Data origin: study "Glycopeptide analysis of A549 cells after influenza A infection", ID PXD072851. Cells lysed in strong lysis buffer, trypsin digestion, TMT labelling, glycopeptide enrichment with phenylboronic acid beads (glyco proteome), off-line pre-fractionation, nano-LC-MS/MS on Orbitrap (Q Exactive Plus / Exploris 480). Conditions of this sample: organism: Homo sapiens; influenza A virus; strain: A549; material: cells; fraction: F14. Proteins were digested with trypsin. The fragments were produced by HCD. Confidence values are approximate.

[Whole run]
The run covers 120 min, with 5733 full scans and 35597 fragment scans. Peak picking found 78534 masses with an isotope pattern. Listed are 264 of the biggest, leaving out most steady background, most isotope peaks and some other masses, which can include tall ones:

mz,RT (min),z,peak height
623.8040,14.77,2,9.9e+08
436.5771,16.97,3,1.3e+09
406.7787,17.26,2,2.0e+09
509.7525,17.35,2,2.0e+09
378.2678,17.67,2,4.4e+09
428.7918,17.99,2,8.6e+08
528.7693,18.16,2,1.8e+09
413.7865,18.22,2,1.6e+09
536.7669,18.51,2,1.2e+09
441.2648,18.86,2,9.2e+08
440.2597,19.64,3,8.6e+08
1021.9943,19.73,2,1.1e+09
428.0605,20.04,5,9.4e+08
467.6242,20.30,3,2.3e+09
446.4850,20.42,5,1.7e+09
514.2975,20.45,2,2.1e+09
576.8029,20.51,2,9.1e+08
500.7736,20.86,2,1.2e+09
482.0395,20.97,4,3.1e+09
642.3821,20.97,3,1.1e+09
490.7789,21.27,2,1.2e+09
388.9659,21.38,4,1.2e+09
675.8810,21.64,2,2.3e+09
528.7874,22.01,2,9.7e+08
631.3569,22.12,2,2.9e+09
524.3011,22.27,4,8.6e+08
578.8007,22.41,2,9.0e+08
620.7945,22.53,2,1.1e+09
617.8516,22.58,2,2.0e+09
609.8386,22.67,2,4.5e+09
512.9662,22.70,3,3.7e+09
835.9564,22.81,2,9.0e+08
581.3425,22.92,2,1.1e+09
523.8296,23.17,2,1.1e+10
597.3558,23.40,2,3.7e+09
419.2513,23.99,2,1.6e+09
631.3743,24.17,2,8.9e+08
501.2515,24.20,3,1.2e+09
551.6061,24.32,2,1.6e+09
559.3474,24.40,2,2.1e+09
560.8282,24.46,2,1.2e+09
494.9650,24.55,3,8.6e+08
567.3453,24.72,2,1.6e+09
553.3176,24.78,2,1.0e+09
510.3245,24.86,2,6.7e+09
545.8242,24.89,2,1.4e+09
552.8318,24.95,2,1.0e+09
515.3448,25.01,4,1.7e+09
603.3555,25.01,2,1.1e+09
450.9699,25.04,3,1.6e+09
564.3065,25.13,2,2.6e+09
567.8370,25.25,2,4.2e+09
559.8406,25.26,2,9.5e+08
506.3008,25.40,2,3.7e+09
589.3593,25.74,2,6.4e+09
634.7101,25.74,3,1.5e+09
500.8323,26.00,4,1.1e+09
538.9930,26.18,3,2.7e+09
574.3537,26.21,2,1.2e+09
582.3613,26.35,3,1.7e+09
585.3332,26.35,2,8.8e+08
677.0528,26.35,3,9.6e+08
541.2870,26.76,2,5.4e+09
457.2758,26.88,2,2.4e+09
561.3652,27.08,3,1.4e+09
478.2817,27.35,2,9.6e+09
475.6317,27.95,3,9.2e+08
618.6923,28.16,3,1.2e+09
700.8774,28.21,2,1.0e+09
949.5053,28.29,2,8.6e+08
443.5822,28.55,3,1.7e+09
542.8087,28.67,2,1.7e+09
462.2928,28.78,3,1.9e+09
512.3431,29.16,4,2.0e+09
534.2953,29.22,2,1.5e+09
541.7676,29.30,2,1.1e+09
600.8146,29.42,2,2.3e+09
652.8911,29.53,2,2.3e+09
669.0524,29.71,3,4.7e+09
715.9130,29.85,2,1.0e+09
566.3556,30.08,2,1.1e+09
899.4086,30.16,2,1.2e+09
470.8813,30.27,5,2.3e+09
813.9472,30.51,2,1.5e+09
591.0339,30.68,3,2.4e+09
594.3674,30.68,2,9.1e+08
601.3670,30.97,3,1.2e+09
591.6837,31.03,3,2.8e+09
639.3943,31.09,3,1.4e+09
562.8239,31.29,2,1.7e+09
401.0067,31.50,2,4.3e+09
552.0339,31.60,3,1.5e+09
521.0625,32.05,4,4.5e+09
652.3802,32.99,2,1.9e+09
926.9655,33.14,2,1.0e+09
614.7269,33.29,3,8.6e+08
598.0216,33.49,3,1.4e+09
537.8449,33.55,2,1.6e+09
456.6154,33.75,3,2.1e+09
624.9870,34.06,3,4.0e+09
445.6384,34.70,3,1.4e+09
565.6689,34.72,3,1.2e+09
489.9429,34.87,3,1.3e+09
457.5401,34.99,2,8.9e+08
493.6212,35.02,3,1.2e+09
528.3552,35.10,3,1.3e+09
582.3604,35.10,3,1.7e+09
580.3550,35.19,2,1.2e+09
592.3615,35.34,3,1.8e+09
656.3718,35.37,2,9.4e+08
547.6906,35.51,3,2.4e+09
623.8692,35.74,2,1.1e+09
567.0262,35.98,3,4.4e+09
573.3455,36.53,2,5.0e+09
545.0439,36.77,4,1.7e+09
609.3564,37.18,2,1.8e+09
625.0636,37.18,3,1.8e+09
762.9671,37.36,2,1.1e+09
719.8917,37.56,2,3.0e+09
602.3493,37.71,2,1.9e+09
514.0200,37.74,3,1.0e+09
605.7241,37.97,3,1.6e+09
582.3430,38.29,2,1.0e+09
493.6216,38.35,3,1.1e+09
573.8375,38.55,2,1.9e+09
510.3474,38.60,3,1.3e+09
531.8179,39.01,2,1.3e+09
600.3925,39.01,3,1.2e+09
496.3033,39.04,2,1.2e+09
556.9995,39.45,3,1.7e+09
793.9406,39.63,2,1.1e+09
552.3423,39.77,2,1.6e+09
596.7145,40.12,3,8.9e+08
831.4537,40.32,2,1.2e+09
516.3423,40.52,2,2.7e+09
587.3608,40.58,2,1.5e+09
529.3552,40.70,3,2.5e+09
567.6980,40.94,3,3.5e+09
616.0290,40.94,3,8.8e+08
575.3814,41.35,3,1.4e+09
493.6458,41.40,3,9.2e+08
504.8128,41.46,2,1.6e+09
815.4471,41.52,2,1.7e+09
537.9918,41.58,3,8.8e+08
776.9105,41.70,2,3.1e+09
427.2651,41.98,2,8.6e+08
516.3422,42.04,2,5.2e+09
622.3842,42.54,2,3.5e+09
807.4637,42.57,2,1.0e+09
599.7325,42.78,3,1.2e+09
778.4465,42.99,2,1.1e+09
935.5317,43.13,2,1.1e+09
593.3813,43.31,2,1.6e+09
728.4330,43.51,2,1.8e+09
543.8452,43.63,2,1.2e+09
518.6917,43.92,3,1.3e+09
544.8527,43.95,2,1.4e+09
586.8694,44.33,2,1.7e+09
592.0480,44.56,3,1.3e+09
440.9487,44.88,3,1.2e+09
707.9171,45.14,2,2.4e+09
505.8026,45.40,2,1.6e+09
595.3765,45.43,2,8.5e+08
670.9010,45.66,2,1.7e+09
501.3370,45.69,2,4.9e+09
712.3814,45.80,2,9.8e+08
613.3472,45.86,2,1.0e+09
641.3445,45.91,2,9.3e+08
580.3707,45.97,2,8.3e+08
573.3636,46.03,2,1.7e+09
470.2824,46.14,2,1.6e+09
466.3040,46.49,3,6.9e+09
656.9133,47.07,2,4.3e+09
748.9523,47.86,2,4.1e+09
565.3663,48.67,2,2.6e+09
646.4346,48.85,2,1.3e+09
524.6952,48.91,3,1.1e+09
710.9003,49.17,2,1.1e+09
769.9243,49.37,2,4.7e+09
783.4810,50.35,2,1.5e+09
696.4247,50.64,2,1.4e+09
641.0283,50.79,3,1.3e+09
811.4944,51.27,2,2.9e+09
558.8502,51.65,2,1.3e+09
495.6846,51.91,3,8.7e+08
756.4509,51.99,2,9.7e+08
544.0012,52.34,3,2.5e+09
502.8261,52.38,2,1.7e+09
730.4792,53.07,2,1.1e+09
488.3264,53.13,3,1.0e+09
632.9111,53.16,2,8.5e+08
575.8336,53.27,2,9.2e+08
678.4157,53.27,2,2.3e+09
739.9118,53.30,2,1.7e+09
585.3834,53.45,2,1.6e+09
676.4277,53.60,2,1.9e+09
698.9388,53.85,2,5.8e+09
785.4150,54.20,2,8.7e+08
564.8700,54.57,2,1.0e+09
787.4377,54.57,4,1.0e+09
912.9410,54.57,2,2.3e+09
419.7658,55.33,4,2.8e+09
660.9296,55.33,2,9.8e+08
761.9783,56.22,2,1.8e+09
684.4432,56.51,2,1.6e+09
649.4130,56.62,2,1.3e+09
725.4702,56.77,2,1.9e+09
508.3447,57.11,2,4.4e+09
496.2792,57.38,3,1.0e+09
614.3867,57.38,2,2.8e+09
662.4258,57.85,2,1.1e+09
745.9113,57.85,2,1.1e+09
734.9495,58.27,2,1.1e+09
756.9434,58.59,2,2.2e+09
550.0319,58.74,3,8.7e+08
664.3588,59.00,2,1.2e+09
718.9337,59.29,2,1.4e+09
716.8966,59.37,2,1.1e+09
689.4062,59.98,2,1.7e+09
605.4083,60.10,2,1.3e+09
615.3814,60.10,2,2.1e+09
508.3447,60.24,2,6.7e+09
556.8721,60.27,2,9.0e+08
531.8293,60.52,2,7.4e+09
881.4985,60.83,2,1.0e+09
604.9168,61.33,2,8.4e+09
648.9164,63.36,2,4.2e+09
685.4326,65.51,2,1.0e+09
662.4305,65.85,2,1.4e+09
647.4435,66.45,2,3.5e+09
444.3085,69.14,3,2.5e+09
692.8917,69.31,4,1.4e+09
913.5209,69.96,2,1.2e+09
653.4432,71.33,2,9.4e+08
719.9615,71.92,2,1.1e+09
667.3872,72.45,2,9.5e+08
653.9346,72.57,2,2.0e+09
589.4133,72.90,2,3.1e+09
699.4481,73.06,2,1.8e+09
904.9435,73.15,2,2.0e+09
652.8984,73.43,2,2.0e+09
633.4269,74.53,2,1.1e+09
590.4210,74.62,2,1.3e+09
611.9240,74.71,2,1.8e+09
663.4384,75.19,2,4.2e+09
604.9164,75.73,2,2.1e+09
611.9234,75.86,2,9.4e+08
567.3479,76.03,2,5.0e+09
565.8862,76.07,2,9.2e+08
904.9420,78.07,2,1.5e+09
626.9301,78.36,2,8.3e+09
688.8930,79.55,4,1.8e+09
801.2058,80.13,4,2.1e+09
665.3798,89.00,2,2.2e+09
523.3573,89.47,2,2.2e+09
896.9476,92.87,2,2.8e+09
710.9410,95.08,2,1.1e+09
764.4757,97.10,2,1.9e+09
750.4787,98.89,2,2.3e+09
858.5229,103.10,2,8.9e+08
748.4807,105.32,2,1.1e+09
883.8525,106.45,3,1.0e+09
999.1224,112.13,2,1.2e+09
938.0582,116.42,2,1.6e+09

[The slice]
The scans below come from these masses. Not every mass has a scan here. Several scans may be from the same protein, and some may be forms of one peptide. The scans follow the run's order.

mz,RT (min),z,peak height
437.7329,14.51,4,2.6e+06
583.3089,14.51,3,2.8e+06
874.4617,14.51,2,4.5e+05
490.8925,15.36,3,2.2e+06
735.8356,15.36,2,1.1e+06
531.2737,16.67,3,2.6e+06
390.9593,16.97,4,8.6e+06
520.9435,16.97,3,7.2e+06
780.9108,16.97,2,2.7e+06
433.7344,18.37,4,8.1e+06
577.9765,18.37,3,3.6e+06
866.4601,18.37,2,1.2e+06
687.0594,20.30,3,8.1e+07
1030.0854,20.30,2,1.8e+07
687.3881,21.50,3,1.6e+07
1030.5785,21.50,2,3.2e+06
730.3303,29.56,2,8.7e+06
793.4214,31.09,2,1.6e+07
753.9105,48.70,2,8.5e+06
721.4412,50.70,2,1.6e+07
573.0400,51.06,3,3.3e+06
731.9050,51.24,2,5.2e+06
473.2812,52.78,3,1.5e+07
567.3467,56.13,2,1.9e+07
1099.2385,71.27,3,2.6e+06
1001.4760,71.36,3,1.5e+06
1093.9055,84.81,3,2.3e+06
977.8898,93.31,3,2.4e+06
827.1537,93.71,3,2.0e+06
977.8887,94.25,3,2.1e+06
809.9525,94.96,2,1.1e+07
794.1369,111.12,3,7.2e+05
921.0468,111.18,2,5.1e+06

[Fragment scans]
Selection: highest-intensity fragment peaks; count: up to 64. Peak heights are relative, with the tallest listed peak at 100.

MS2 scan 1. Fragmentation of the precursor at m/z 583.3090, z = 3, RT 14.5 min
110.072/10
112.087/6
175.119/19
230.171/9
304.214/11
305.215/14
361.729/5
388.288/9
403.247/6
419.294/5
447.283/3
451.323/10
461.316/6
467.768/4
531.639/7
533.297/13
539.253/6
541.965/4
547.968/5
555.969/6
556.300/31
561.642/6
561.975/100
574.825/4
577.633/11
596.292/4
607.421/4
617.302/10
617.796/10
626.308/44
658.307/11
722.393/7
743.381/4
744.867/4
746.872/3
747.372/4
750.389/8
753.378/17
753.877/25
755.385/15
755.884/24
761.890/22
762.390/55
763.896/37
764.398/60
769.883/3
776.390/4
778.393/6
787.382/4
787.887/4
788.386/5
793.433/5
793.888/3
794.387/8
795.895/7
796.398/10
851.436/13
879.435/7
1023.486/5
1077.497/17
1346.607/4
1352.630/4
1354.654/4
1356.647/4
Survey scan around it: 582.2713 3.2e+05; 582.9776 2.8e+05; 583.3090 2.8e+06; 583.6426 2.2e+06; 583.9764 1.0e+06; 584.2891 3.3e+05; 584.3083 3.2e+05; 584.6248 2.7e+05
Marked peaks: 112.087 [imm R-NH3], 304.214 [y2(2+)], 305.215 [intact tag], 361.729 [y3(2+)], 451.323 [y1], 461.316 [b1], 561.975 [precursor-CH4SO(3+)], 577.633 [precursor-NH3(3+)], 607.421 [y2], 722.393 [a3], 750.389 [b3], 851.436 [a4], 879.435 [b4], 1077.497 [b6-CH4SO]
Sequence: (tmtpro)-RC(cam)EEM(ox)DRK(tmtpro) (confidence 90%)
Source protein: V-type proton ATPase 116 kDa subunit a 1 (ATP6V0A1, Q93050)

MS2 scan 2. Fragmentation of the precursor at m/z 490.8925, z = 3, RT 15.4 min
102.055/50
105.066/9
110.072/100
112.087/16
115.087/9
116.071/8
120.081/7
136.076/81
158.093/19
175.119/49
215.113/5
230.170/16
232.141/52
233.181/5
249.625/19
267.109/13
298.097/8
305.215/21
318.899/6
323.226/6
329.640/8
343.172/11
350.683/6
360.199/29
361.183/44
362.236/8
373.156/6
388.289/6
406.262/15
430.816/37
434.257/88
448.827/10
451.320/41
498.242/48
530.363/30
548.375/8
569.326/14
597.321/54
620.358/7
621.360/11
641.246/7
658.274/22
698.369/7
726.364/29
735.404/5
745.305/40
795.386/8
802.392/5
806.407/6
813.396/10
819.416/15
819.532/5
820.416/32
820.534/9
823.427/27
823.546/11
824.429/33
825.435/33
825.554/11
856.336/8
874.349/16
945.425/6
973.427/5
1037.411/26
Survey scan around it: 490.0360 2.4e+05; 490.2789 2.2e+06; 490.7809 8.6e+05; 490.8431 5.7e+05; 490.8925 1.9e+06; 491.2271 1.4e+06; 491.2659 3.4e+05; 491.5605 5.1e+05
Marked peaks: 102.055 [imm E], 110.072 [imm H], 112.087 [imm R-NH3], 136.076 [imm Y], 158.093 [y1-NH3], 175.119 [y1], 215.113 [y2-NH3], 232.141 [y2], 249.625 [y4(2+)], 267.109 [int. HE], 298.097 [int. C(cam)H], 305.215 [intact tag], 329.640 [y5(2+)], 343.172 [y3-H2O], 361.183 [y3], 373.156 [y6(2+)], 406.262 [a1], 434.257 [b1], 498.242 [y4], 569.326 [a2], 597.321 [b2], 641.246 [y5-NH3], 658.274 [y5], 698.369 [a3], 726.364 [b3], 745.305 [y6], 795.386 [b4-H2O], 813.396 [b4], 856.336 [y7-H2O], 874.349 [y7], 945.425 [a5], 973.427 [b5], 1037.411 [y8]
Sequence: (tmtpro)-EYESC(cam)HEGR (confidence 99%)
Source protein: TNF receptor-associated factor 2 (TRAF2, Q12933)

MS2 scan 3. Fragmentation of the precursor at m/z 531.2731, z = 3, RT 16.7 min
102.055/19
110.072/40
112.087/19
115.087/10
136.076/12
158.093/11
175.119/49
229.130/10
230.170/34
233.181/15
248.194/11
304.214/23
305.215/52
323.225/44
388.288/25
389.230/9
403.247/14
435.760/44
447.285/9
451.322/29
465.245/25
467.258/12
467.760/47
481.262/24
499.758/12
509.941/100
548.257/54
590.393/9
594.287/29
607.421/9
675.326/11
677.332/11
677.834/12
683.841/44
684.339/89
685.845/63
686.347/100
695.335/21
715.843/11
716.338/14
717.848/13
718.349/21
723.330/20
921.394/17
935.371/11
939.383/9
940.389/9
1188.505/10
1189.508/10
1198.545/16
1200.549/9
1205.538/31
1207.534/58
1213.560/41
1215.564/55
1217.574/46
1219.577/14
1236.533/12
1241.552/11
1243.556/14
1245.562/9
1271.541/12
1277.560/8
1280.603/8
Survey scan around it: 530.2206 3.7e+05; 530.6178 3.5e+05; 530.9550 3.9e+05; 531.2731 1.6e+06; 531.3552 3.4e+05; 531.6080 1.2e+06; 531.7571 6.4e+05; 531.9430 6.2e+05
Relative to scan 1, the neutral mass is about 156.11 Da lighter. The peaks in common include scan 1's y1, y2 and y2(2+). Moved by the same mass: that scan's b3 to 594.287 (b2 here), b4 to 723.330 (b3 here).
Marked peaks: 102.055 [imm E], 112.087 [imm R-NH3], 304.214 [y2(2+)], 305.215 [intact tag], 451.322 [y1], 465.245 [b1], 509.941 [precursor-CH4SO(3+)], 590.393 [y2-NH3], 594.287 [b2], 607.421 [y2], 695.335 [a3], 723.330 [b3], 921.394 [b5-CH4SO]
Sequence: (tmtpro)-C(cam)EEM(ox)DRK(tmtpro) (confidence 90%)
Source protein: V-type proton ATPase 116 kDa subunit a 1 (ATP6V0A1, Q93050)

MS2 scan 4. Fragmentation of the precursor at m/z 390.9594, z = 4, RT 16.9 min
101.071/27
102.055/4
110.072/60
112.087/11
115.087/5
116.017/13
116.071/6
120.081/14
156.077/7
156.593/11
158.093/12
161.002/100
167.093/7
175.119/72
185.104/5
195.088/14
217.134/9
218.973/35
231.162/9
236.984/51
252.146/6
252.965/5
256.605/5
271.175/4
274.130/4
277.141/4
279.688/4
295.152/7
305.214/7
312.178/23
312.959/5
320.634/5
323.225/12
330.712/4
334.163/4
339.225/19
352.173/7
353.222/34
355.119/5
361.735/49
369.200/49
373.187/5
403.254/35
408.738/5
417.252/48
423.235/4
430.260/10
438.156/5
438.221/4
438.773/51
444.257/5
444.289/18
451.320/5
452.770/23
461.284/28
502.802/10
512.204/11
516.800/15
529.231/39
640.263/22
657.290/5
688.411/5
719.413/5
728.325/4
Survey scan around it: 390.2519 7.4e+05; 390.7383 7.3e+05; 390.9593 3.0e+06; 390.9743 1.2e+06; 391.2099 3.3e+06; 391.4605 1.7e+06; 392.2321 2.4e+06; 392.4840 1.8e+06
Marked peaks: 101.071 [imm Q], 110.072 [imm H], 112.087 [imm R-NH3], 120.081 [imm F], 156.593 [y2(2+)], 158.093 [y1-NH3], 167.093 [int. GH-CO], 175.119 [y1], 185.104 [y3(2+)], 195.088 [int. GH], 231.162 [b1(2+)], 256.605 [y4-NH3(2+)], 271.175 [b2-NH3(2+)], 279.688 [b2(2+)], 295.152 [y2-NH3], 305.214 [intact tag], 312.178 [y2], 320.634 [y5-NH3(2+)], 352.173 [y3-NH3], 353.222 [b3(2+)], 355.119 [int. C(cam)GH], 369.200 [y3], 373.187 [int. PFQ], 408.738 [b4-NH3(2+)], 417.252 [b4(2+)], 444.257 [b5-NH3(2+)], 452.770 [b5(2+)], 512.204 [y4-NH3], 516.800 [b6(2+)], 529.231 [y4], 640.263 [y5-NH3], 657.290 [y5], 688.411 [b3-NH3], 728.325 [y6]
Sequence: (tmtpro)-RPFQAQC(cam)GHR (confidence 99%)
Source protein: TNF receptor-associated factor 2 (TRAF2, Q12933)

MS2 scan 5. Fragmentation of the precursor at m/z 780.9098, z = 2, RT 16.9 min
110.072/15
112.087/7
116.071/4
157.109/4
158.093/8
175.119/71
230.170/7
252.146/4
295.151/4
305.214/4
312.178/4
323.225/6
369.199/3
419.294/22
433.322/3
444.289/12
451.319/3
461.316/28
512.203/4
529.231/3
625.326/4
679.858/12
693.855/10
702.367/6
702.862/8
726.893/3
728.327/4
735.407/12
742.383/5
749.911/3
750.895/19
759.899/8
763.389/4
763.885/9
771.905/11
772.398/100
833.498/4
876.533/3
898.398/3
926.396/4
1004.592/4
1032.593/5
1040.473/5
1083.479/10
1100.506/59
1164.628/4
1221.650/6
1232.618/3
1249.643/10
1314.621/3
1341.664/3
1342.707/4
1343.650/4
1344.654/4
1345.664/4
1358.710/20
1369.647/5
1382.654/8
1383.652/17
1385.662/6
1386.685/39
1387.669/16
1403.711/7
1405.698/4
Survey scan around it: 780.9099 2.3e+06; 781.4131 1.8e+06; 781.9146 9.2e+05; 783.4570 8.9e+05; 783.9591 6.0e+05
Same neutral mass as scan 4, at another charge and at about the same time. Shared peaks include scan 4's y1, y2, y3, y4 and y6.
Marked peaks: 110.072 [imm H], 112.087 [imm R-NH3], 157.109 [y1-H2O], 158.093 [y1-NH3], 175.119 [y1], 295.151 [y2-NH3], 305.214 [intact tag], 312.178 [y2], 369.199 [y3], 433.322 [a1], 461.316 [b1], 512.203 [y4-NH3], 529.231 [y4], 625.326 [b8(2+)], 693.855 [b9(2+)], 728.327 [y6], 771.905 [precursor-H2O(2+)], 772.398 [precursor-NH3(2+)], 833.498 [b4], 1004.592 [a6], 1032.593 [b6], 1083.479 [y9-NH3], 1100.506 [y9], 1221.650 [a8], 1232.618 [b8-NH3], 1249.643 [b8]
Sequence: (tmtpro)-RPFQAQC(cam)GHR (confidence 99%)
Source protein: TNF receptor-associated factor 2 (TRAF2, Q12933)

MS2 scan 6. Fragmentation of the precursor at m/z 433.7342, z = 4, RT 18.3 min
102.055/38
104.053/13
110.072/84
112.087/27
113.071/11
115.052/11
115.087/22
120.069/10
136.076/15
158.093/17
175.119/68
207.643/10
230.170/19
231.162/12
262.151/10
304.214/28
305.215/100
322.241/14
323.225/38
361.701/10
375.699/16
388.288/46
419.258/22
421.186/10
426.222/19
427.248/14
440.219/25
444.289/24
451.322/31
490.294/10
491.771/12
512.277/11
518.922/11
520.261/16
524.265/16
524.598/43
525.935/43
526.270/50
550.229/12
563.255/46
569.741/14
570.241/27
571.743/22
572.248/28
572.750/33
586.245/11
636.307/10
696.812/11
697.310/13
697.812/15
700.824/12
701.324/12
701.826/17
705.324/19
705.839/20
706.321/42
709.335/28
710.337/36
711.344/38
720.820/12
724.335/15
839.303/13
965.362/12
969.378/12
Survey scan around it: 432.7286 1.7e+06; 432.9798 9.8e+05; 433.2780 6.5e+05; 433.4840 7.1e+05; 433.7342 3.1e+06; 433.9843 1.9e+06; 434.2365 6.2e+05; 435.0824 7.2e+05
Marked peaks: 102.055 [imm E], 104.053 [imm M], 112.087 [imm R-NH3], 231.162 [b1(2+)], 304.214 [y2(2+)], 305.215 [intact tag], 375.699 [b3(2+)], 427.248 [y4(2+)], 440.219 [b4(2+)], 451.322 [y1], 491.771 [y5(2+)], 563.255 [b6(2+)], 636.307 [y7(2+)]
Sequence: (tmtpro)-RC(cam)EEMDRK(tmtpro) (confidence 90%)
Source protein: V-type proton ATPase 116 kDa subunit a 1 (ATP6V0A1, Q93050)

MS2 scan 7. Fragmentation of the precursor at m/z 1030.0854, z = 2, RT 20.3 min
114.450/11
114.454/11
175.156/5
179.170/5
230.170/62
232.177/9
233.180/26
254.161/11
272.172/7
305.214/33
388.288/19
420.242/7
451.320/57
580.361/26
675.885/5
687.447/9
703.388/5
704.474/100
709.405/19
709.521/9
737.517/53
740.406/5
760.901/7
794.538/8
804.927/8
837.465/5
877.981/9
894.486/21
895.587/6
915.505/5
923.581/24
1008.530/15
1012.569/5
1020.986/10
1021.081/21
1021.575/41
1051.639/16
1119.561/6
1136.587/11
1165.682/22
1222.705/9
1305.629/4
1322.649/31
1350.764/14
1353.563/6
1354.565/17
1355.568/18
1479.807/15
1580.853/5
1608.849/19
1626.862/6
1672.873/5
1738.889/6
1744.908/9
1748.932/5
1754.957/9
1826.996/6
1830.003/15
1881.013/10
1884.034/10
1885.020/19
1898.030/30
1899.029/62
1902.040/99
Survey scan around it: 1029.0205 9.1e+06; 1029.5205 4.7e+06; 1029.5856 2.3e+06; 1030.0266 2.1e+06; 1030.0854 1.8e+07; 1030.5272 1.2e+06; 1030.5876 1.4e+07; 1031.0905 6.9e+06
Marked peaks: 305.214 [intact tag], 451.320 [y1], 580.361 [y2], 675.885 [b7(2+)], 709.405 [y3], 709.521 [a1], 737.517 [b1], 740.406 [b8(2+)], 794.538 [b2], 804.927 [b9(2+)], 837.465 [y4], 894.486 [y5], 895.587 [a3], 923.581 [b3], 1008.530 [y6], 1021.081 [precursor-H2O(2+)], 1021.575 [precursor-NH3(2+)], 1051.639 [b4], 1119.561 [y7-NH3], 1136.587 [y7], 1165.682 [b5], 1222.705 [b6], 1305.629 [y9-NH3], 1322.649 [y9], 1350.764 [b7], 1479.807 [b8], 1580.853 [a9], 1608.849 [b9]
Sequence: (tmtpro)-K(tmtpro)GEQNGQEEK(tmtpro) (confidence 99%)
Source protein: Mothers against decapentaplegic homolog 3 (SMAD3, P84022)

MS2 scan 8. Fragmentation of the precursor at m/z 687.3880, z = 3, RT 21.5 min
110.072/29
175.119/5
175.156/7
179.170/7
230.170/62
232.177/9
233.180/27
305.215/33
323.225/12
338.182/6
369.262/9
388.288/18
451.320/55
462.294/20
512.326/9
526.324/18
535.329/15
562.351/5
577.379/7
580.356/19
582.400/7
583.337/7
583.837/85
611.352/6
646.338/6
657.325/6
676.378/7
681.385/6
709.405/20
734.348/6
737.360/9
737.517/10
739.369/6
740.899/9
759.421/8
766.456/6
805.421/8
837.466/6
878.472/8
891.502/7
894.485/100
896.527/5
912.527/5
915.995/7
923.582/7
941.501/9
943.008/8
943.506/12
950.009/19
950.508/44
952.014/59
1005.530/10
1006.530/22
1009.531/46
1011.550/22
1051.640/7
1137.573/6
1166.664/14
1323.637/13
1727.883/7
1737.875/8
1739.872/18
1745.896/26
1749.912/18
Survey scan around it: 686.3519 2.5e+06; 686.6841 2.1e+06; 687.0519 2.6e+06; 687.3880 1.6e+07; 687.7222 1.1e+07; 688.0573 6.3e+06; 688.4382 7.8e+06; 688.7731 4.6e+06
Relative to scan 7, the neutral mass is about 0.99 Da heavier. Recurring here: scan 7's b1, b3, b4, y1, y3, y4 and y5. Moved by the same mass, divided by the ion's charge: scan 7's b5 to 1166.664, b7(2+) to 676.378, b8(2+) to 740.899, b9(2+) to 805.421, y7 to 1137.573.
Marked peaks: 305.215 [intact tag], 369.262 [b1(2+)], 451.320 [y1], 462.294 [b3(2+)], 526.324 [b4(2+)], 562.351 [y2-H2O], 583.837 [b5(2+)], 676.378 [b7(2+)], 681.385 [precursor-H2O(3+)], 709.405 [y3], 737.517 [b1], 740.899 [b8(2+)], 805.421 [b9(2+)], 837.466 [y4], 894.485 [y5], 923.582 [b3], 1051.640 [b4], 1137.573 [y7], 1166.664 [b5], 1323.637 [y9]
Sequence: (tmtpro)-K(tmtpro)GEQN(deam)GQEEK(tmtpro) (confidence 99%)
Source protein: Mothers against decapentaplegic homolog 3 (SMAD3, P84022)

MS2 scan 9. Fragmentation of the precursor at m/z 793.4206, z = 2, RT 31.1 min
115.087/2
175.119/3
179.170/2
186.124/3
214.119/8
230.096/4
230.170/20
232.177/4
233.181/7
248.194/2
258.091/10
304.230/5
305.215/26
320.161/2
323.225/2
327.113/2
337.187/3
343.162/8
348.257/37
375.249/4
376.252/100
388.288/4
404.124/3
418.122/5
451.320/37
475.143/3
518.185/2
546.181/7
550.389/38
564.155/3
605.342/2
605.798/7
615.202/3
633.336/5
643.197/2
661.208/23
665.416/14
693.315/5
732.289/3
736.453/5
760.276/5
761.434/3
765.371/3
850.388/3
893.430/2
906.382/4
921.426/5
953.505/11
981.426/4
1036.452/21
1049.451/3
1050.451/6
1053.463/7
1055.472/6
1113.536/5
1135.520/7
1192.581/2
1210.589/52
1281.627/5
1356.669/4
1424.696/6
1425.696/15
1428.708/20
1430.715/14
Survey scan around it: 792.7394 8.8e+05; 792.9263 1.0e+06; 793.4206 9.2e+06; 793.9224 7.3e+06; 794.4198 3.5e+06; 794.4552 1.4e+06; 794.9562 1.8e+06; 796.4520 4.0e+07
Marked peaks: 230.096 [int. PC(cam)-CO], 258.091 [int. PC(cam)], 305.215 [intact tag], 343.162 [int. GADV], 348.257 [a1], 376.252 [b1], 404.124 [int. C(cam)GAD], 418.122 [int. PC(cam)C(cam)], 451.320 [y1], 475.143 [int. PC(cam)C(cam)G], 546.181 [int. PC(cam)C(cam)GA], 550.389 [y2], 605.342 [a3], 605.798 [y8(2+)], 633.336 [b3], 661.208 [int. PC(cam)C(cam)GAD], 665.416 [y3], 736.453 [y4], 850.388 [b5], 893.430 [a6], 921.426 [b6], 953.505 [y6], 1036.452 [b7], 1113.536 [y7], 1135.520 [b8], 1192.581 [y8-H2O], 1210.589 [y8]
Sequence: (tmtpro)-APC(cam)C(cam)GADVK(tmtpro) (confidence 99%)
Source protein: TNF receptor-associated factor 2 (TRAF2, Q12933)

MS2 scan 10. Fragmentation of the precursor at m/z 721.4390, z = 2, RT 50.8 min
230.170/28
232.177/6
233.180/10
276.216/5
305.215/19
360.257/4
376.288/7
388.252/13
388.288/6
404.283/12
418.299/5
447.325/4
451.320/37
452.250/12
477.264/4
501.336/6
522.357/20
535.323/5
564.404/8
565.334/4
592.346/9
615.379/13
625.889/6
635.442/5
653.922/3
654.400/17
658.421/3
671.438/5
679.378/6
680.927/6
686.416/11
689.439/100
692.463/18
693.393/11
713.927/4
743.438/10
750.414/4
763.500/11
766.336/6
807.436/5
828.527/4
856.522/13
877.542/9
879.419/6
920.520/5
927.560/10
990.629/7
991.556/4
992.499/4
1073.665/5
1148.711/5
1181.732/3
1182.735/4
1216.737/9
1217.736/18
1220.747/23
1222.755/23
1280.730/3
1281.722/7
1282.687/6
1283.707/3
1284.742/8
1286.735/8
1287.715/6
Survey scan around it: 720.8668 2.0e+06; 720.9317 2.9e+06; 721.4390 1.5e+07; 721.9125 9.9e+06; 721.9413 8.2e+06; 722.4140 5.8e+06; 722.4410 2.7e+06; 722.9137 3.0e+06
Marked peaks: 305.215 [intact tag], 451.320 [y1], 452.250 [b1], 522.357 [y2], 635.442 [y3], 686.416 [b4-CH4SO], 689.439 [precursor-CH4SO(2+)], 692.463 [y4], 743.438 [b5-CH4SO], 750.414 [b4], 807.436 [b5], 856.522 [b6-CH4SO], 920.520 [b6], 927.560 [b7-CH4SO], 990.629 [y7], 991.556 [b7]
Sequence: (tmtpro)-M(ox)GIQGLAK(tmtpro) (confidence 90%) or (tmtpro)-M(ox)IGQGLAK(tmtpro) (confidence 10%)
The order of two neighbouring residues is in doubt.
Source protein: Flap endonuclease 1 (FEN1, P39748)

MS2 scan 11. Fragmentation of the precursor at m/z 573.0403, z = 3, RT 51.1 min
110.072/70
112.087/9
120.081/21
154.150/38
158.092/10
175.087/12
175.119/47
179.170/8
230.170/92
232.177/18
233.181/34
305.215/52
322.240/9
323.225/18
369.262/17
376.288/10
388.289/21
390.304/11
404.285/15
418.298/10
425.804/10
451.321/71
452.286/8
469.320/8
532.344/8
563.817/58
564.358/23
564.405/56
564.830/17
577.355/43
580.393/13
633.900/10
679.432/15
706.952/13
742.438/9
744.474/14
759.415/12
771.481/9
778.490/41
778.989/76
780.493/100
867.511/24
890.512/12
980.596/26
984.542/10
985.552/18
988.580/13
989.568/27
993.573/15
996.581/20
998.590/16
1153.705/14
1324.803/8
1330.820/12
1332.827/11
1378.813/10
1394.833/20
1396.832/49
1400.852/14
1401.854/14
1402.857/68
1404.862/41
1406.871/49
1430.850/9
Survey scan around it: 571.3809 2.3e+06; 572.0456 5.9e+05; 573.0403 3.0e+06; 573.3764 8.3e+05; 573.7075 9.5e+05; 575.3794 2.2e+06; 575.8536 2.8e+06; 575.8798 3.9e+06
Marked peaks: 305.215 [intact tag], 369.262 [b1(2+)], 425.804 [b2(2+)], 451.321 [y1], 469.320 [b3(2+)], 564.405 [y2], 577.355 [b5(2+)], 633.900 [b6(2+)], 679.432 [y3], 867.511 [y5], 980.596 [y6], 1153.705 [b5]
Sequence: (tmtpro)-K(tmtpro)LSTDLK(tmtpro) (confidence 99%)
Source protein: Arf-GAP with GTPase, ANK repeat and PH domain-containing protein 3 (AGAP3, Q96P47)

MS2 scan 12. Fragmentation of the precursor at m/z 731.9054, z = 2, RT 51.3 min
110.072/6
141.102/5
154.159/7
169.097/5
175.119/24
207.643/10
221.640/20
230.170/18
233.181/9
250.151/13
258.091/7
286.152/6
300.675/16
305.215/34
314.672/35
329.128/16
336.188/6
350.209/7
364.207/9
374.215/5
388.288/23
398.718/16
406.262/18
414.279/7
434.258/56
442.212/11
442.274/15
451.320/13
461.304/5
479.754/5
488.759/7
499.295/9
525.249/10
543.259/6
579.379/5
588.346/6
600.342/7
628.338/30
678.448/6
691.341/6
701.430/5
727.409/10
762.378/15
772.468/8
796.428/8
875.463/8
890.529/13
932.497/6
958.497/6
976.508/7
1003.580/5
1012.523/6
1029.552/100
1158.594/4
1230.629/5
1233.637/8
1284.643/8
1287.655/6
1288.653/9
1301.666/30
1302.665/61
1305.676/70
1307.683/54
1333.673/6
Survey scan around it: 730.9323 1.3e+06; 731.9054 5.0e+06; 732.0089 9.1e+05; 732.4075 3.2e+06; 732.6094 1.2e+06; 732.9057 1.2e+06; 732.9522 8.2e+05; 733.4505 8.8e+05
Marked peaks: 175.119 [y1], 286.152 [y2-NH3], 305.215 [intact tag], 329.128 [int. PC(cam)A], 374.215 [y3], 406.262 [a1], 434.258 [b1], 442.212 [int. PC(cam)AL], 543.259 [int. PC(cam)ALT], 588.346 [y5], 691.341 [b3], 701.430 [y6], 762.378 [b4], 772.468 [y7], 875.463 [b5], 932.497 [y8], 958.497 [b6-H2O], 976.508 [b6], 1012.523 [y9-NH3], 1029.552 [y9]
Sequence: (tmtpro)-EPC(cam)ALTLAQR (confidence 99%)
Source protein: Inositol polyphosphate 5-phosphatase OCRL (OCRL, Q01968)

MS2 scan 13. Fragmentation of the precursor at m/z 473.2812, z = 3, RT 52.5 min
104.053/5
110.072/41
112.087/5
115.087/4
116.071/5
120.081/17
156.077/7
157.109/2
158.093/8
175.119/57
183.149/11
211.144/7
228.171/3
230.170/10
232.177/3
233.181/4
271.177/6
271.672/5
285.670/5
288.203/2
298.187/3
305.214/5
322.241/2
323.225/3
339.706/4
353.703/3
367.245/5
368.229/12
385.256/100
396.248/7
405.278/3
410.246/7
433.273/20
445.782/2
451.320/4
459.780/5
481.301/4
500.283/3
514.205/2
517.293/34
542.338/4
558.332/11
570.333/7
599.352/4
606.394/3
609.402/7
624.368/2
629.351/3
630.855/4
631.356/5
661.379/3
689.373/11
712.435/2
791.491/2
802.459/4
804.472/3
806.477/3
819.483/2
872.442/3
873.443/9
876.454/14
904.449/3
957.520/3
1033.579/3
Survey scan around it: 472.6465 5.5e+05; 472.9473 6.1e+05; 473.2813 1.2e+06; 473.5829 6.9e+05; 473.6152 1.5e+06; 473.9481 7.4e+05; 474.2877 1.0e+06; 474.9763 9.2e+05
Marked peaks: 104.053 [imm M], 112.087 [imm R-NH3], 157.109 [y1-H2O], 158.093 [y1-NH3], 175.119 [y1], 183.149 [int. PL-CO], 211.144 [int. PL], 271.177 [y2-NH3], 288.203 [y2], 305.214 [intact tag], 353.703 [b4(2+)], 367.245 [y3-H2O], 368.229 [y3-NH3], 385.256 [y3], 410.246 [b5(2+)], 459.780 [b6(2+)], 500.283 [y4], 517.293 [b7(2+)], 558.332 [b3-NH3], 599.352 [y5], 689.373 [b4-NH3], 712.435 [y6], 791.491 [a5], 802.459 [b5-NH3], 819.483 [b5], 957.520 [y9], 1033.579 [b7]
Sequence: (tmtpro)-RGGMIVDPLR (confidence 99%)
Source protein: Proteasome inhibitor PI31 subunit (PSMF1, Q92530)

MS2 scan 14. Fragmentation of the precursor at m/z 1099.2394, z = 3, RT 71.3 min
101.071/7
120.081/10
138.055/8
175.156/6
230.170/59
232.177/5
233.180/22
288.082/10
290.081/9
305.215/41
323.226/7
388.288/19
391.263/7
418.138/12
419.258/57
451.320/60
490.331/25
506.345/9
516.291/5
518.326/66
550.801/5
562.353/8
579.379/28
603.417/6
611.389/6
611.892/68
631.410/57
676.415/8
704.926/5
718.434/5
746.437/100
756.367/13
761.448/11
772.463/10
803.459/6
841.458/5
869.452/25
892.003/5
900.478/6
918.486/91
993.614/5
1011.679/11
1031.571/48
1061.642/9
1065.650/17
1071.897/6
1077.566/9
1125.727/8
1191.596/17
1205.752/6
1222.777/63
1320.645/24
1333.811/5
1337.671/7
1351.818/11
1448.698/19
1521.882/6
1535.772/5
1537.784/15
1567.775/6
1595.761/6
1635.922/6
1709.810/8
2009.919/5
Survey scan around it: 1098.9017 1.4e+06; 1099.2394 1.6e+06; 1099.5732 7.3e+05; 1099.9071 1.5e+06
Marked peaks: 101.071 [imm Q], 120.081 [imm F], 288.082 [int. DGD], 290.081 [int. C(cam)E], 305.215 [intact tag], 391.263 [a1], 418.138 [int. C(cam)EQ], 419.258 [b1], 451.320 [y1], 490.331 [a2], 506.345 [y3(2+)], 518.326 [b2], 562.353 [y2-NH3], 579.379 [y2], 603.417 [a3], 611.892 [y5(2+)], 631.410 [b3], 676.415 [y6(2+)], 746.437 [b4], 772.463 [int. PNK(tmtpro)Q], 803.459 [b5], 841.458 [y9-H2O(2+)], 900.478 [b6-H2O], 918.486 [b6], 1011.679 [y3], 1031.571 [b7], 1077.566 [precursor-CH4SO(3+)], 1125.727 [y4], 1191.596 [b8], 1205.752 [y5-NH3], 1222.777 [y5], 1320.645 [b9], 1333.811 [y6-H2O], 1351.818 [y6], 1448.698 [b10], 1521.882 [y8-CH4SO], 1567.775 [a11], 1595.761 [b11], 1635.922 [y9-CH4SO], 1709.810 [b12]
Sequence: (tmtpro)-NVIDGDLC(cam)EQFNSM(ox)EPNK(tmtpro)QK(tmtpro) isolated at M+1 (confidence 99%)
Source protein: Splicing factor 3B subunit 3 (SF3B3, Q15393)

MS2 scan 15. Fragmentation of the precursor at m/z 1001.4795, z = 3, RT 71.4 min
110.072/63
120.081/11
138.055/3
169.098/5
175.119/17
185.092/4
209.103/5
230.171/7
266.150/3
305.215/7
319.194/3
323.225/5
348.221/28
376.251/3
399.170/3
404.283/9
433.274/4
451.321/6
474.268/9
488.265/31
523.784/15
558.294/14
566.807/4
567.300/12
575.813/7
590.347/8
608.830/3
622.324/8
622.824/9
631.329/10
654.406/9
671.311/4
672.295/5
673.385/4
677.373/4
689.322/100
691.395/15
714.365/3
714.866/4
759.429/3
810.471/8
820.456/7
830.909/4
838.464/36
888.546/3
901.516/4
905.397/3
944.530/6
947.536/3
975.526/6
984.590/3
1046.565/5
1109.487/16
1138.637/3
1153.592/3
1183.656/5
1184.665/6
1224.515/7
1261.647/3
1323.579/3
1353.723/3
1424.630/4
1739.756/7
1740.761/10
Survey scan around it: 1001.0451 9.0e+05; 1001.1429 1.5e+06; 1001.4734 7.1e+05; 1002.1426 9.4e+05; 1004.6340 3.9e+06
Marked peaks: 110.072 [imm H], 120.081 [imm F], 175.119 [y1], 185.092 [int. PS], 209.103 [int. HA], 305.215 [intact tag], 404.283 [b1], 488.265 [b6(2+)], 523.784 [b7(2+)], 558.294 [b8-H2O(2+)], 567.300 [b8(2+)], 590.347 [b3], 622.324 [b9-H2O(2+)], 622.824 [b9-H2O(2+) isotope], 631.329 [b9(2+)], 671.311 [y6-H2O], 672.295 [y6-NH3], 673.385 [b4-H2O], 689.322 [y6], 691.395 [b4], 714.365 [b11-H2O(2+)], 714.866 [b11-H2O(2+) isotope], 810.471 [a5], 820.456 [b5-H2O], 830.909 [b13-NH3(2+)], 838.464 [b5], 905.397 [y8], 975.526 [b6], 1046.565 [b7], 1109.487 [y10], 1224.515 [y11], 1261.647 [b9], 1323.579 [y12], 1424.630 [y13], 1739.756 [y16], 1740.761 [y16 isotope]
Sequence: (tmtpro)-VGETFHASQPSMTVDGFTDPSNSER isolated at M+2 (confidence 90%)
Source protein: Mothers against decapentaplegic homolog 3 (SMAD3, P84022)

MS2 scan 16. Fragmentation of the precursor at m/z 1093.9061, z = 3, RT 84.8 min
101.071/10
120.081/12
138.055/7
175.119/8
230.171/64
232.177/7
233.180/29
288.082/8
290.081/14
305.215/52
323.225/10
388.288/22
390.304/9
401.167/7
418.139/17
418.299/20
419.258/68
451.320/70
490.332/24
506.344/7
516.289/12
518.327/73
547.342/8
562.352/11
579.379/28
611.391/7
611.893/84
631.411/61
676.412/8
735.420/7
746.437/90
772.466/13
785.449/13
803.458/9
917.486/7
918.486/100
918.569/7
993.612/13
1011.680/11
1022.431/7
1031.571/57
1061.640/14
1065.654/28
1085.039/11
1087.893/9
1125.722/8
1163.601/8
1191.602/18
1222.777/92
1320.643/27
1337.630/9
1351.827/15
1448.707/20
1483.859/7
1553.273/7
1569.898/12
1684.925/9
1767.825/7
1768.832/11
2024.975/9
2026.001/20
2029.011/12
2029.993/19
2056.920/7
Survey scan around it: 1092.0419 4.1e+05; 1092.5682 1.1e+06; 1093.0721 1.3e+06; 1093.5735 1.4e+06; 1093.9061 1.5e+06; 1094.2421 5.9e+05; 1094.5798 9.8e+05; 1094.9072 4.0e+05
Marked peaks: 101.071 [imm Q], 120.081 [imm F], 288.082 [int. DGD], 290.081 [int. C(cam)E], 305.215 [intact tag], 401.167 [int. IDGD], 418.139 [int. C(cam)EQ], 419.258 [b1], 451.320 [y1], 490.332 [a2], 506.344 [y3(2+)], 518.327 [b2], 562.352 [y2-NH3], 579.379 [y2], 611.893 [y5(2+)], 631.411 [b3], 676.412 [y6(2+)], 746.437 [b4], 772.466 [int. PNK(tmtpro)Q], 785.449 [y8(2+)], 803.458 [b5], 918.486 [b6], 1011.680 [y3], 1031.571 [b7], 1087.893 [precursor-NH3(3+)], 1125.722 [y4], 1163.601 [a8], 1191.602 [b8], 1222.777 [y5], 1320.643 [b9], 1351.827 [y6], 1448.707 [b10], 1569.898 [y8], 2056.920 [b15]
Sequence: (tmtpro)-NVIDGDLC(cam)EQFNSMEPNK(tmtpro)QK(tmtpro) isolated at M+1 (confidence 70%) or (tmtpro)-NVIDGDLC(cam)EQFN(deam)SMEPNK(tmtpro)QK(tmtpro) (confidence 25%)
Deamidation and a 13C precursor both add about 1 Da.
Source protein: Splicing factor 3B subunit 3 (SF3B3, Q15393)

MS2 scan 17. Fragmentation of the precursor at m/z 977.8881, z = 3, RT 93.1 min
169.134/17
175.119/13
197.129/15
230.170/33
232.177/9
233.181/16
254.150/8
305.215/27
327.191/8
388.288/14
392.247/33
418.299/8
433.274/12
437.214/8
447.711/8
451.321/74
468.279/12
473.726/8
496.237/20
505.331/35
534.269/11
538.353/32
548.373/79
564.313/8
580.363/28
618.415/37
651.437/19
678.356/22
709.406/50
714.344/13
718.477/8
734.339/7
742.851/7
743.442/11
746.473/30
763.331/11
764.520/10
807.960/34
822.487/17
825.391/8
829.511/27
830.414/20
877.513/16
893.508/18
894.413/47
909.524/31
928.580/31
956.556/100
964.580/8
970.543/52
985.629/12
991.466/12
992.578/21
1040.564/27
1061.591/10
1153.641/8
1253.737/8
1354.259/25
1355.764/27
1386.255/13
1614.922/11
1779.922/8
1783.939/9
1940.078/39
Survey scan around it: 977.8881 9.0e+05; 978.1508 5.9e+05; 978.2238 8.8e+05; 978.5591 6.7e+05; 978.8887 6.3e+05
Marked peaks: 305.215 [intact tag], 392.247 [b1], 451.321 [y1], 505.331 [b2], 548.373 [y2], 618.415 [b3], 718.477 [a4], 743.442 [y11(2+)], 746.473 [b4], 807.960 [y12(2+)], 829.511 [b5-CH4SO], 893.508 [b5], 928.580 [b6-CH4SO], 956.556 [precursor-CH4SO(3+)], 964.580 [a6], 970.543 [y15(2+)], 985.629 [y6], 992.578 [b6], 1253.737 [b9-CH4SO], 1614.922 [y12], 1940.078 [y15]
Sequence: (tmtpro)-SLLQM(ox)VPLDEGASERPLQVPK(tmtpro) (confidence 99%)
Source protein: Inositol polyphosphate 5-phosphatase OCRL (OCRL, Q01968)

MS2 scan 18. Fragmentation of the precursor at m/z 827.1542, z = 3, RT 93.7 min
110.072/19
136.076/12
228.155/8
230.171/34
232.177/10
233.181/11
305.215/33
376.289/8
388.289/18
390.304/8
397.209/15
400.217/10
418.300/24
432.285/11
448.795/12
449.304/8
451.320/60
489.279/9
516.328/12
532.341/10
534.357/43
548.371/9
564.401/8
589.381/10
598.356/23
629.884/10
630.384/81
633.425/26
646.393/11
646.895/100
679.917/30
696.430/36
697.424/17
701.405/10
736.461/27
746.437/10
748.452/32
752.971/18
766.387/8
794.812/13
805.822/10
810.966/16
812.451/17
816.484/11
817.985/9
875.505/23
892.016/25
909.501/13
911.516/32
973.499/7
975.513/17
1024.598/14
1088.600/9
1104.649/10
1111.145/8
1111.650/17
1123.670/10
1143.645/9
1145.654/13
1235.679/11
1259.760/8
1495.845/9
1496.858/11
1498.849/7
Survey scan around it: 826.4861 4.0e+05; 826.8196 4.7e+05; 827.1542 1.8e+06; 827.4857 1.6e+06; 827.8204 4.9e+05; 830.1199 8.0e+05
Marked peaks: none
Sequence: no peptide assigned

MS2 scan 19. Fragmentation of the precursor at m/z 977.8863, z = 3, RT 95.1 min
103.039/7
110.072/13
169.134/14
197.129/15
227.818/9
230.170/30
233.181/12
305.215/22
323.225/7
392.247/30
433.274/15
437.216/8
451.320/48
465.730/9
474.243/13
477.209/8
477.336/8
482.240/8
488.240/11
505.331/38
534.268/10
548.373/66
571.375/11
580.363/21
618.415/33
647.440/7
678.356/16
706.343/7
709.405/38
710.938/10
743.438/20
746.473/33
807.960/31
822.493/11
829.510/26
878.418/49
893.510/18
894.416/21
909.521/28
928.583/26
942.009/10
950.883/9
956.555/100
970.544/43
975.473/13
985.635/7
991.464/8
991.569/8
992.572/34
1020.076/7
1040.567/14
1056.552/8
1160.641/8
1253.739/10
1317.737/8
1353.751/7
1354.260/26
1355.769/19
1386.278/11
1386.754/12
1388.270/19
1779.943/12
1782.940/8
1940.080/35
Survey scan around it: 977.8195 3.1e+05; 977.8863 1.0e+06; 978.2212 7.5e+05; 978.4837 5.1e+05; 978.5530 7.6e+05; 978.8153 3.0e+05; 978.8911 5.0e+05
The same precursor as scan 17, but 2 min later. Shared peaks include that scan's b6, y1, y2, y6, y11(2+), y12(2+), y15 and y15(2+).
Marked peaks: 305.215 [intact tag], 392.247 [b1], 451.320 [y1], 477.336 [a2], 505.331 [b2], 548.373 [y2], 571.375 [y7(2+)], 618.415 [b3], 647.440 [y3], 743.438 [y11(2+)], 746.473 [b4], 807.960 [y12(2+)], 829.510 [b5-CH4SO], 893.510 [b5], 928.583 [b6-CH4SO], 956.555 [precursor-CH4SO(3+)], 970.544 [y15(2+)], 985.635 [y6], 992.572 [b6], 1020.076 [y16(2+)], 1253.739 [b9-CH4SO], 1317.737 [b9], 1940.080 [y15]
Sequence: (tmtpro)-SLLQM(ox)VPLDEGASERPLQVPK(tmtpro) (confidence 99%)
Source protein: Inositol polyphosphate 5-phosphatase OCRL (OCRL, Q01968)

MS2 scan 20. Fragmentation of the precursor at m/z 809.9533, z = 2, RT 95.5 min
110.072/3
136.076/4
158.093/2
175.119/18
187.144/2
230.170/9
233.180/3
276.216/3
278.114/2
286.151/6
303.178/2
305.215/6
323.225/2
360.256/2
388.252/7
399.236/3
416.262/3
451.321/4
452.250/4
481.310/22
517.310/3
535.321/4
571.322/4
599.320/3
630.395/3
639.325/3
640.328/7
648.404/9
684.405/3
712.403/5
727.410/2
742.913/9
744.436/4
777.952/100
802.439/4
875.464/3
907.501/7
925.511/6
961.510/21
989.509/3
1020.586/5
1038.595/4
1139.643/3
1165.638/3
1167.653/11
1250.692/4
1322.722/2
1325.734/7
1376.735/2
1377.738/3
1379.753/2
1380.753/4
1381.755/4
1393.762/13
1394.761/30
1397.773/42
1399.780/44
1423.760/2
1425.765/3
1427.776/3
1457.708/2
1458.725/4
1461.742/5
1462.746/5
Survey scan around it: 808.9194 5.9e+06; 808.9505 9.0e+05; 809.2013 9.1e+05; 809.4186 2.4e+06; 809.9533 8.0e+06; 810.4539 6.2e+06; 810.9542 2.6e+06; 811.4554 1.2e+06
Marked peaks: 136.076 [imm Y], 158.093 [y1-NH3], 175.119 [y1], 286.151 [y2-NH3], 303.178 [y2], 305.215 [intact tag], 399.236 [y3-NH3], 416.262 [y3], 452.250 [b1], 517.310 [y4], 535.321 [b2-CH4SO], 571.322 [a2], 599.320 [b2], 630.395 [y5], 648.404 [b3-CH4SO], 684.405 [a3], 712.403 [b3], 727.410 [y6-NH3], 744.436 [y6], 777.952 [precursor-CH4SO(2+)], 875.464 [b4], 907.501 [y7], 925.511 [b5-CH4SO], 961.510 [a5], 989.509 [b5], 1020.586 [y8], 1038.595 [b6-CH4SO], 1139.643 [b7-CH4SO], 1167.653 [y9]
Sequence: (tmtpro)-M(ox)FLYNLTLQR (confidence 99%)
Source protein: Splicing factor 3B subunit 3 (SF3B3, Q15393)

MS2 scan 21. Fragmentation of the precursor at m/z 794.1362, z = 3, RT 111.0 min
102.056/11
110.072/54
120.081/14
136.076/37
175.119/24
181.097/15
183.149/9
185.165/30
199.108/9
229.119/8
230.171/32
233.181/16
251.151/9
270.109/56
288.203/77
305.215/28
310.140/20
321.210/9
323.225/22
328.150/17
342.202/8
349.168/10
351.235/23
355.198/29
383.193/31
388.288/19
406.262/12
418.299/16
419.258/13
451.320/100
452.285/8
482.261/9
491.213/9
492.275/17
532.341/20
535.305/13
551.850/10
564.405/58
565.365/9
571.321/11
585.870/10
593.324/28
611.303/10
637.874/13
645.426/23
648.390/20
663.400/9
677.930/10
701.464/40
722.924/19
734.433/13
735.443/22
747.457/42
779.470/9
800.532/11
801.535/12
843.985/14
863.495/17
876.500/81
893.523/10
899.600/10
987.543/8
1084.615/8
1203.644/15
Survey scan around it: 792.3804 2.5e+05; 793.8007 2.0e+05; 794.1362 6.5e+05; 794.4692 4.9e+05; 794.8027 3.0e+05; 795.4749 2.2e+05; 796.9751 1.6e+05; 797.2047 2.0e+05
Marked peaks: 102.056 [imm E], 110.072 [imm H], 136.076 [imm Y], 305.215 [intact tag], 310.140 [int. EPT-H2O], 328.150 [int. EPT], 342.202 [int. ELV], 351.235 [y3(2+)], 406.262 [b1], 451.320 [y1], 491.213 [int. PTEY], 535.305 [b2], 564.405 [y2], 648.390 [b3], 701.464 [y3], 747.457 [b4], 800.532 [y4], 801.535 [y4 isotope], 876.500 [b5], 899.600 [y5], 1203.644 [b8]
Sequence: (tmtpro)-TELVEPTEYLVVHLK(tmtpro) isolated at M+2 (confidence 99%)
Source protein: Aminopeptidase N (ANPEP, P15144)

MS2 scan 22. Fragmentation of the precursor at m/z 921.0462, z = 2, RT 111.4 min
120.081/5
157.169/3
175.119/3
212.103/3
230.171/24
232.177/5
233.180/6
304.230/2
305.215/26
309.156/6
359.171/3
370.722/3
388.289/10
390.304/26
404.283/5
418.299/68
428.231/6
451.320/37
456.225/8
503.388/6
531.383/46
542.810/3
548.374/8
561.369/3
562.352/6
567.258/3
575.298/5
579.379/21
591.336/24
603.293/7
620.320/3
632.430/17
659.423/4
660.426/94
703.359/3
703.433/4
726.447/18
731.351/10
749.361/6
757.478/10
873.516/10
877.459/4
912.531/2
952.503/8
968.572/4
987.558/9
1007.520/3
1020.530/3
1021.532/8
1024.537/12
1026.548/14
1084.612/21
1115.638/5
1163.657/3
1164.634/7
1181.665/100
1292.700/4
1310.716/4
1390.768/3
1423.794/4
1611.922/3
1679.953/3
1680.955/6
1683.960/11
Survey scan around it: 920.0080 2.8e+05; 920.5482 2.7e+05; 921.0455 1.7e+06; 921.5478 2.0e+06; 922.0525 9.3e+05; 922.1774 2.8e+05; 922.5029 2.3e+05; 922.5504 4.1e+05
Marked peaks: 120.081 [imm F], 212.103 [int. PN], 305.215 [intact tag], 309.156 [int. PPN], 359.171 [int. PNF], 390.304 [a1], 418.299 [b1], 451.320 [y1], 456.225 [int. PPNF], 503.388 [a2], 531.383 [b2], 542.810 [y6(2+)], 561.369 [y2-H2O], 562.352 [y2-NH3], 579.379 [y2], 591.336 [y7(2+)], 603.293 [int. PPNFF], 632.430 [a3], 660.426 [b3], 726.447 [y3], 731.351 [int. PPNFFQ], 757.478 [b4], 873.516 [y4], 912.531 [precursor-NH3(2+)], 968.572 [b6], 987.558 [y5], 1084.612 [y6], 1115.638 [b7], 1164.634 [y7-NH3], 1181.665 [y7], 1292.700 [y8-H2O], 1310.716 [y8], 1390.768 [b9], 1423.794 [y9]
Sequence: (tmtpro)-LLEPPNFFQK(tmtpro) (confidence 99%)
Source protein: Poly(A) polymerase gamma (PAPOLG, Q9BWT3)

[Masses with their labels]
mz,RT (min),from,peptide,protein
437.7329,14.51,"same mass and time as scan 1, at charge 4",(tmtpro)-RC(cam)EEM(ox)DRK(tmtpro),ATP6V0A1
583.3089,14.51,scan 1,(tmtpro)-RC(cam)EEM(ox)DRK(tmtpro),ATP6V0A1
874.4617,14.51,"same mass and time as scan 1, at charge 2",(tmtpro)-RC(cam)EEM(ox)DRK(tmtpro),ATP6V0A1
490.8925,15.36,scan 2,(tmtpro)-EYESC(cam)HEGR,TRAF2
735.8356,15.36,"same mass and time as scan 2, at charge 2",(tmtpro)-EYESC(cam)HEGR,TRAF2
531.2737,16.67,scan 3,(tmtpro)-C(cam)EEM(ox)DRK(tmtpro),ATP6V0A1
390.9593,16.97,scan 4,(tmtpro)-RPFQAQC(cam)GHR,TRAF2
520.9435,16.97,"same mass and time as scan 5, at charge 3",(tmtpro)-RPFQAQC(cam)GHR,TRAF2
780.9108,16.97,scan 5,(tmtpro)-RPFQAQC(cam)GHR,TRAF2
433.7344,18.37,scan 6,(tmtpro)-RC(cam)EEMDRK(tmtpro),ATP6V0A1
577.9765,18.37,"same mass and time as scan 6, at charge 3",(tmtpro)-RC(cam)EEMDRK(tmtpro),ATP6V0A1
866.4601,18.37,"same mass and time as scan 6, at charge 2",(tmtpro)-RC(cam)EEMDRK(tmtpro),ATP6V0A1
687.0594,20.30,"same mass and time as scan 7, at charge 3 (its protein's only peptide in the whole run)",(tmtpro)-K(tmtpro)GEQNGQEEK(tmtpro),SMAD3 (rests on one peptide)
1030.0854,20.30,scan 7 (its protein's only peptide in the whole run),(tmtpro)-K(tmtpro)GEQNGQEEK(tmtpro),SMAD3 (rests on one peptide)
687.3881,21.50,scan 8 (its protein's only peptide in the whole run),(tmtpro)-K(tmtpro)GEQN(deam)GQEEK(tmtpro),SMAD3 (rests on one peptide)
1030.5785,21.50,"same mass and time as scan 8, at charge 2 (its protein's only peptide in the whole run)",(tmtpro)-K(tmtpro)GEQN(deam)GQEEK(tmtpro),SMAD3 (rests on one peptide)
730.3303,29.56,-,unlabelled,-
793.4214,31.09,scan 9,(tmtpro)-APC(cam)C(cam)GADVK(tmtpro),TRAF2
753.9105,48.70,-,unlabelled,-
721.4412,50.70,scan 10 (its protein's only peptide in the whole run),(tmtpro)-M(ox)GIQGLAK(tmtpro),FEN1 (rests on one peptide)
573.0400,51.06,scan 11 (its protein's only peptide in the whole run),(tmtpro)-K(tmtpro)LSTDLK(tmtpro),AGAP3 (rests on one peptide)
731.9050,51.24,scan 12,(tmtpro)-EPC(cam)ALTLAQR,OCRL
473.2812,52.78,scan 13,(tmtpro)-RGGMIVDPLR,PSMF1
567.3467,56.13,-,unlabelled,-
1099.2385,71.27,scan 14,(tmtpro)-NVIDGDLC(cam)EQFNSM(ox)EPNK(tmtpro)QK(tmtpro) isolated at M+1,SF3B3
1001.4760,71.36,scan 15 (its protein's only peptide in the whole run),(tmtpro)-VGETFHASQPSMTVDGFTDPSNSER isolated at M+2,SMAD3 (rests on one peptide)
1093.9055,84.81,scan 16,(tmtpro)-NVIDGDLC(cam)EQFNSMEPNK(tmtpro)QK(tmtpro) isolated at M+1 (uncertain),SF3B3
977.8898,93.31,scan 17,(tmtpro)-SLLQM(ox)VPLDEGASERPLQVPK(tmtpro),OCRL
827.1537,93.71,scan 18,unlabelled,-
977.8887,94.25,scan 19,(tmtpro)-SLLQM(ox)VPLDEGASERPLQVPK(tmtpro),OCRL
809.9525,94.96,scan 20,(tmtpro)-M(ox)FLYNLTLQR,SF3B3
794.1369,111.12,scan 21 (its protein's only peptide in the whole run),(tmtpro)-TELVEPTEYLVVHLK(tmtpro) isolated at M+2,ANPEP (rests on one peptide)
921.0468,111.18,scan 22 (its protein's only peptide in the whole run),(tmtpro)-LLEPPNFFQK(tmtpro),PAPOLG (rests on one peptide)

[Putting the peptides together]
- Scans 1, 3 and 6: 2 peptides of V-type proton ATPase 116 kDa subunit a 1 (ATP6V0A1, Q93050). These scans cover residues 57-64 of its 837 residues.
- Scans 2, 4, 5 and 9: 3 peptides of TNF receptor-associated factor 2 (TRAF2, Q12933). These scans cover residues 43-52, 120-128 and 168-176 of its 501 residues.
- Scans 7, 8 and 15: 2 peptides of Mothers against decapentaplegic homolog 3 (SMAD3, P84022). These scans cover residues 20-29 and 244-268 of its 425 residues.
- Scans 12, 17 and 19: 2 peptides of Inositol polyphosphate 5-phosphatase OCRL (OCRL, Q01968). These scans cover residues 26-35 and 716-736 of its 901 residues.
- Scans 14, 16 and 20: 2 peptides of Splicing factor 3B subunit 3 (SF3B3, Q15393). These scans cover residues 1-10 and 1172-1191 of its 1217 residues.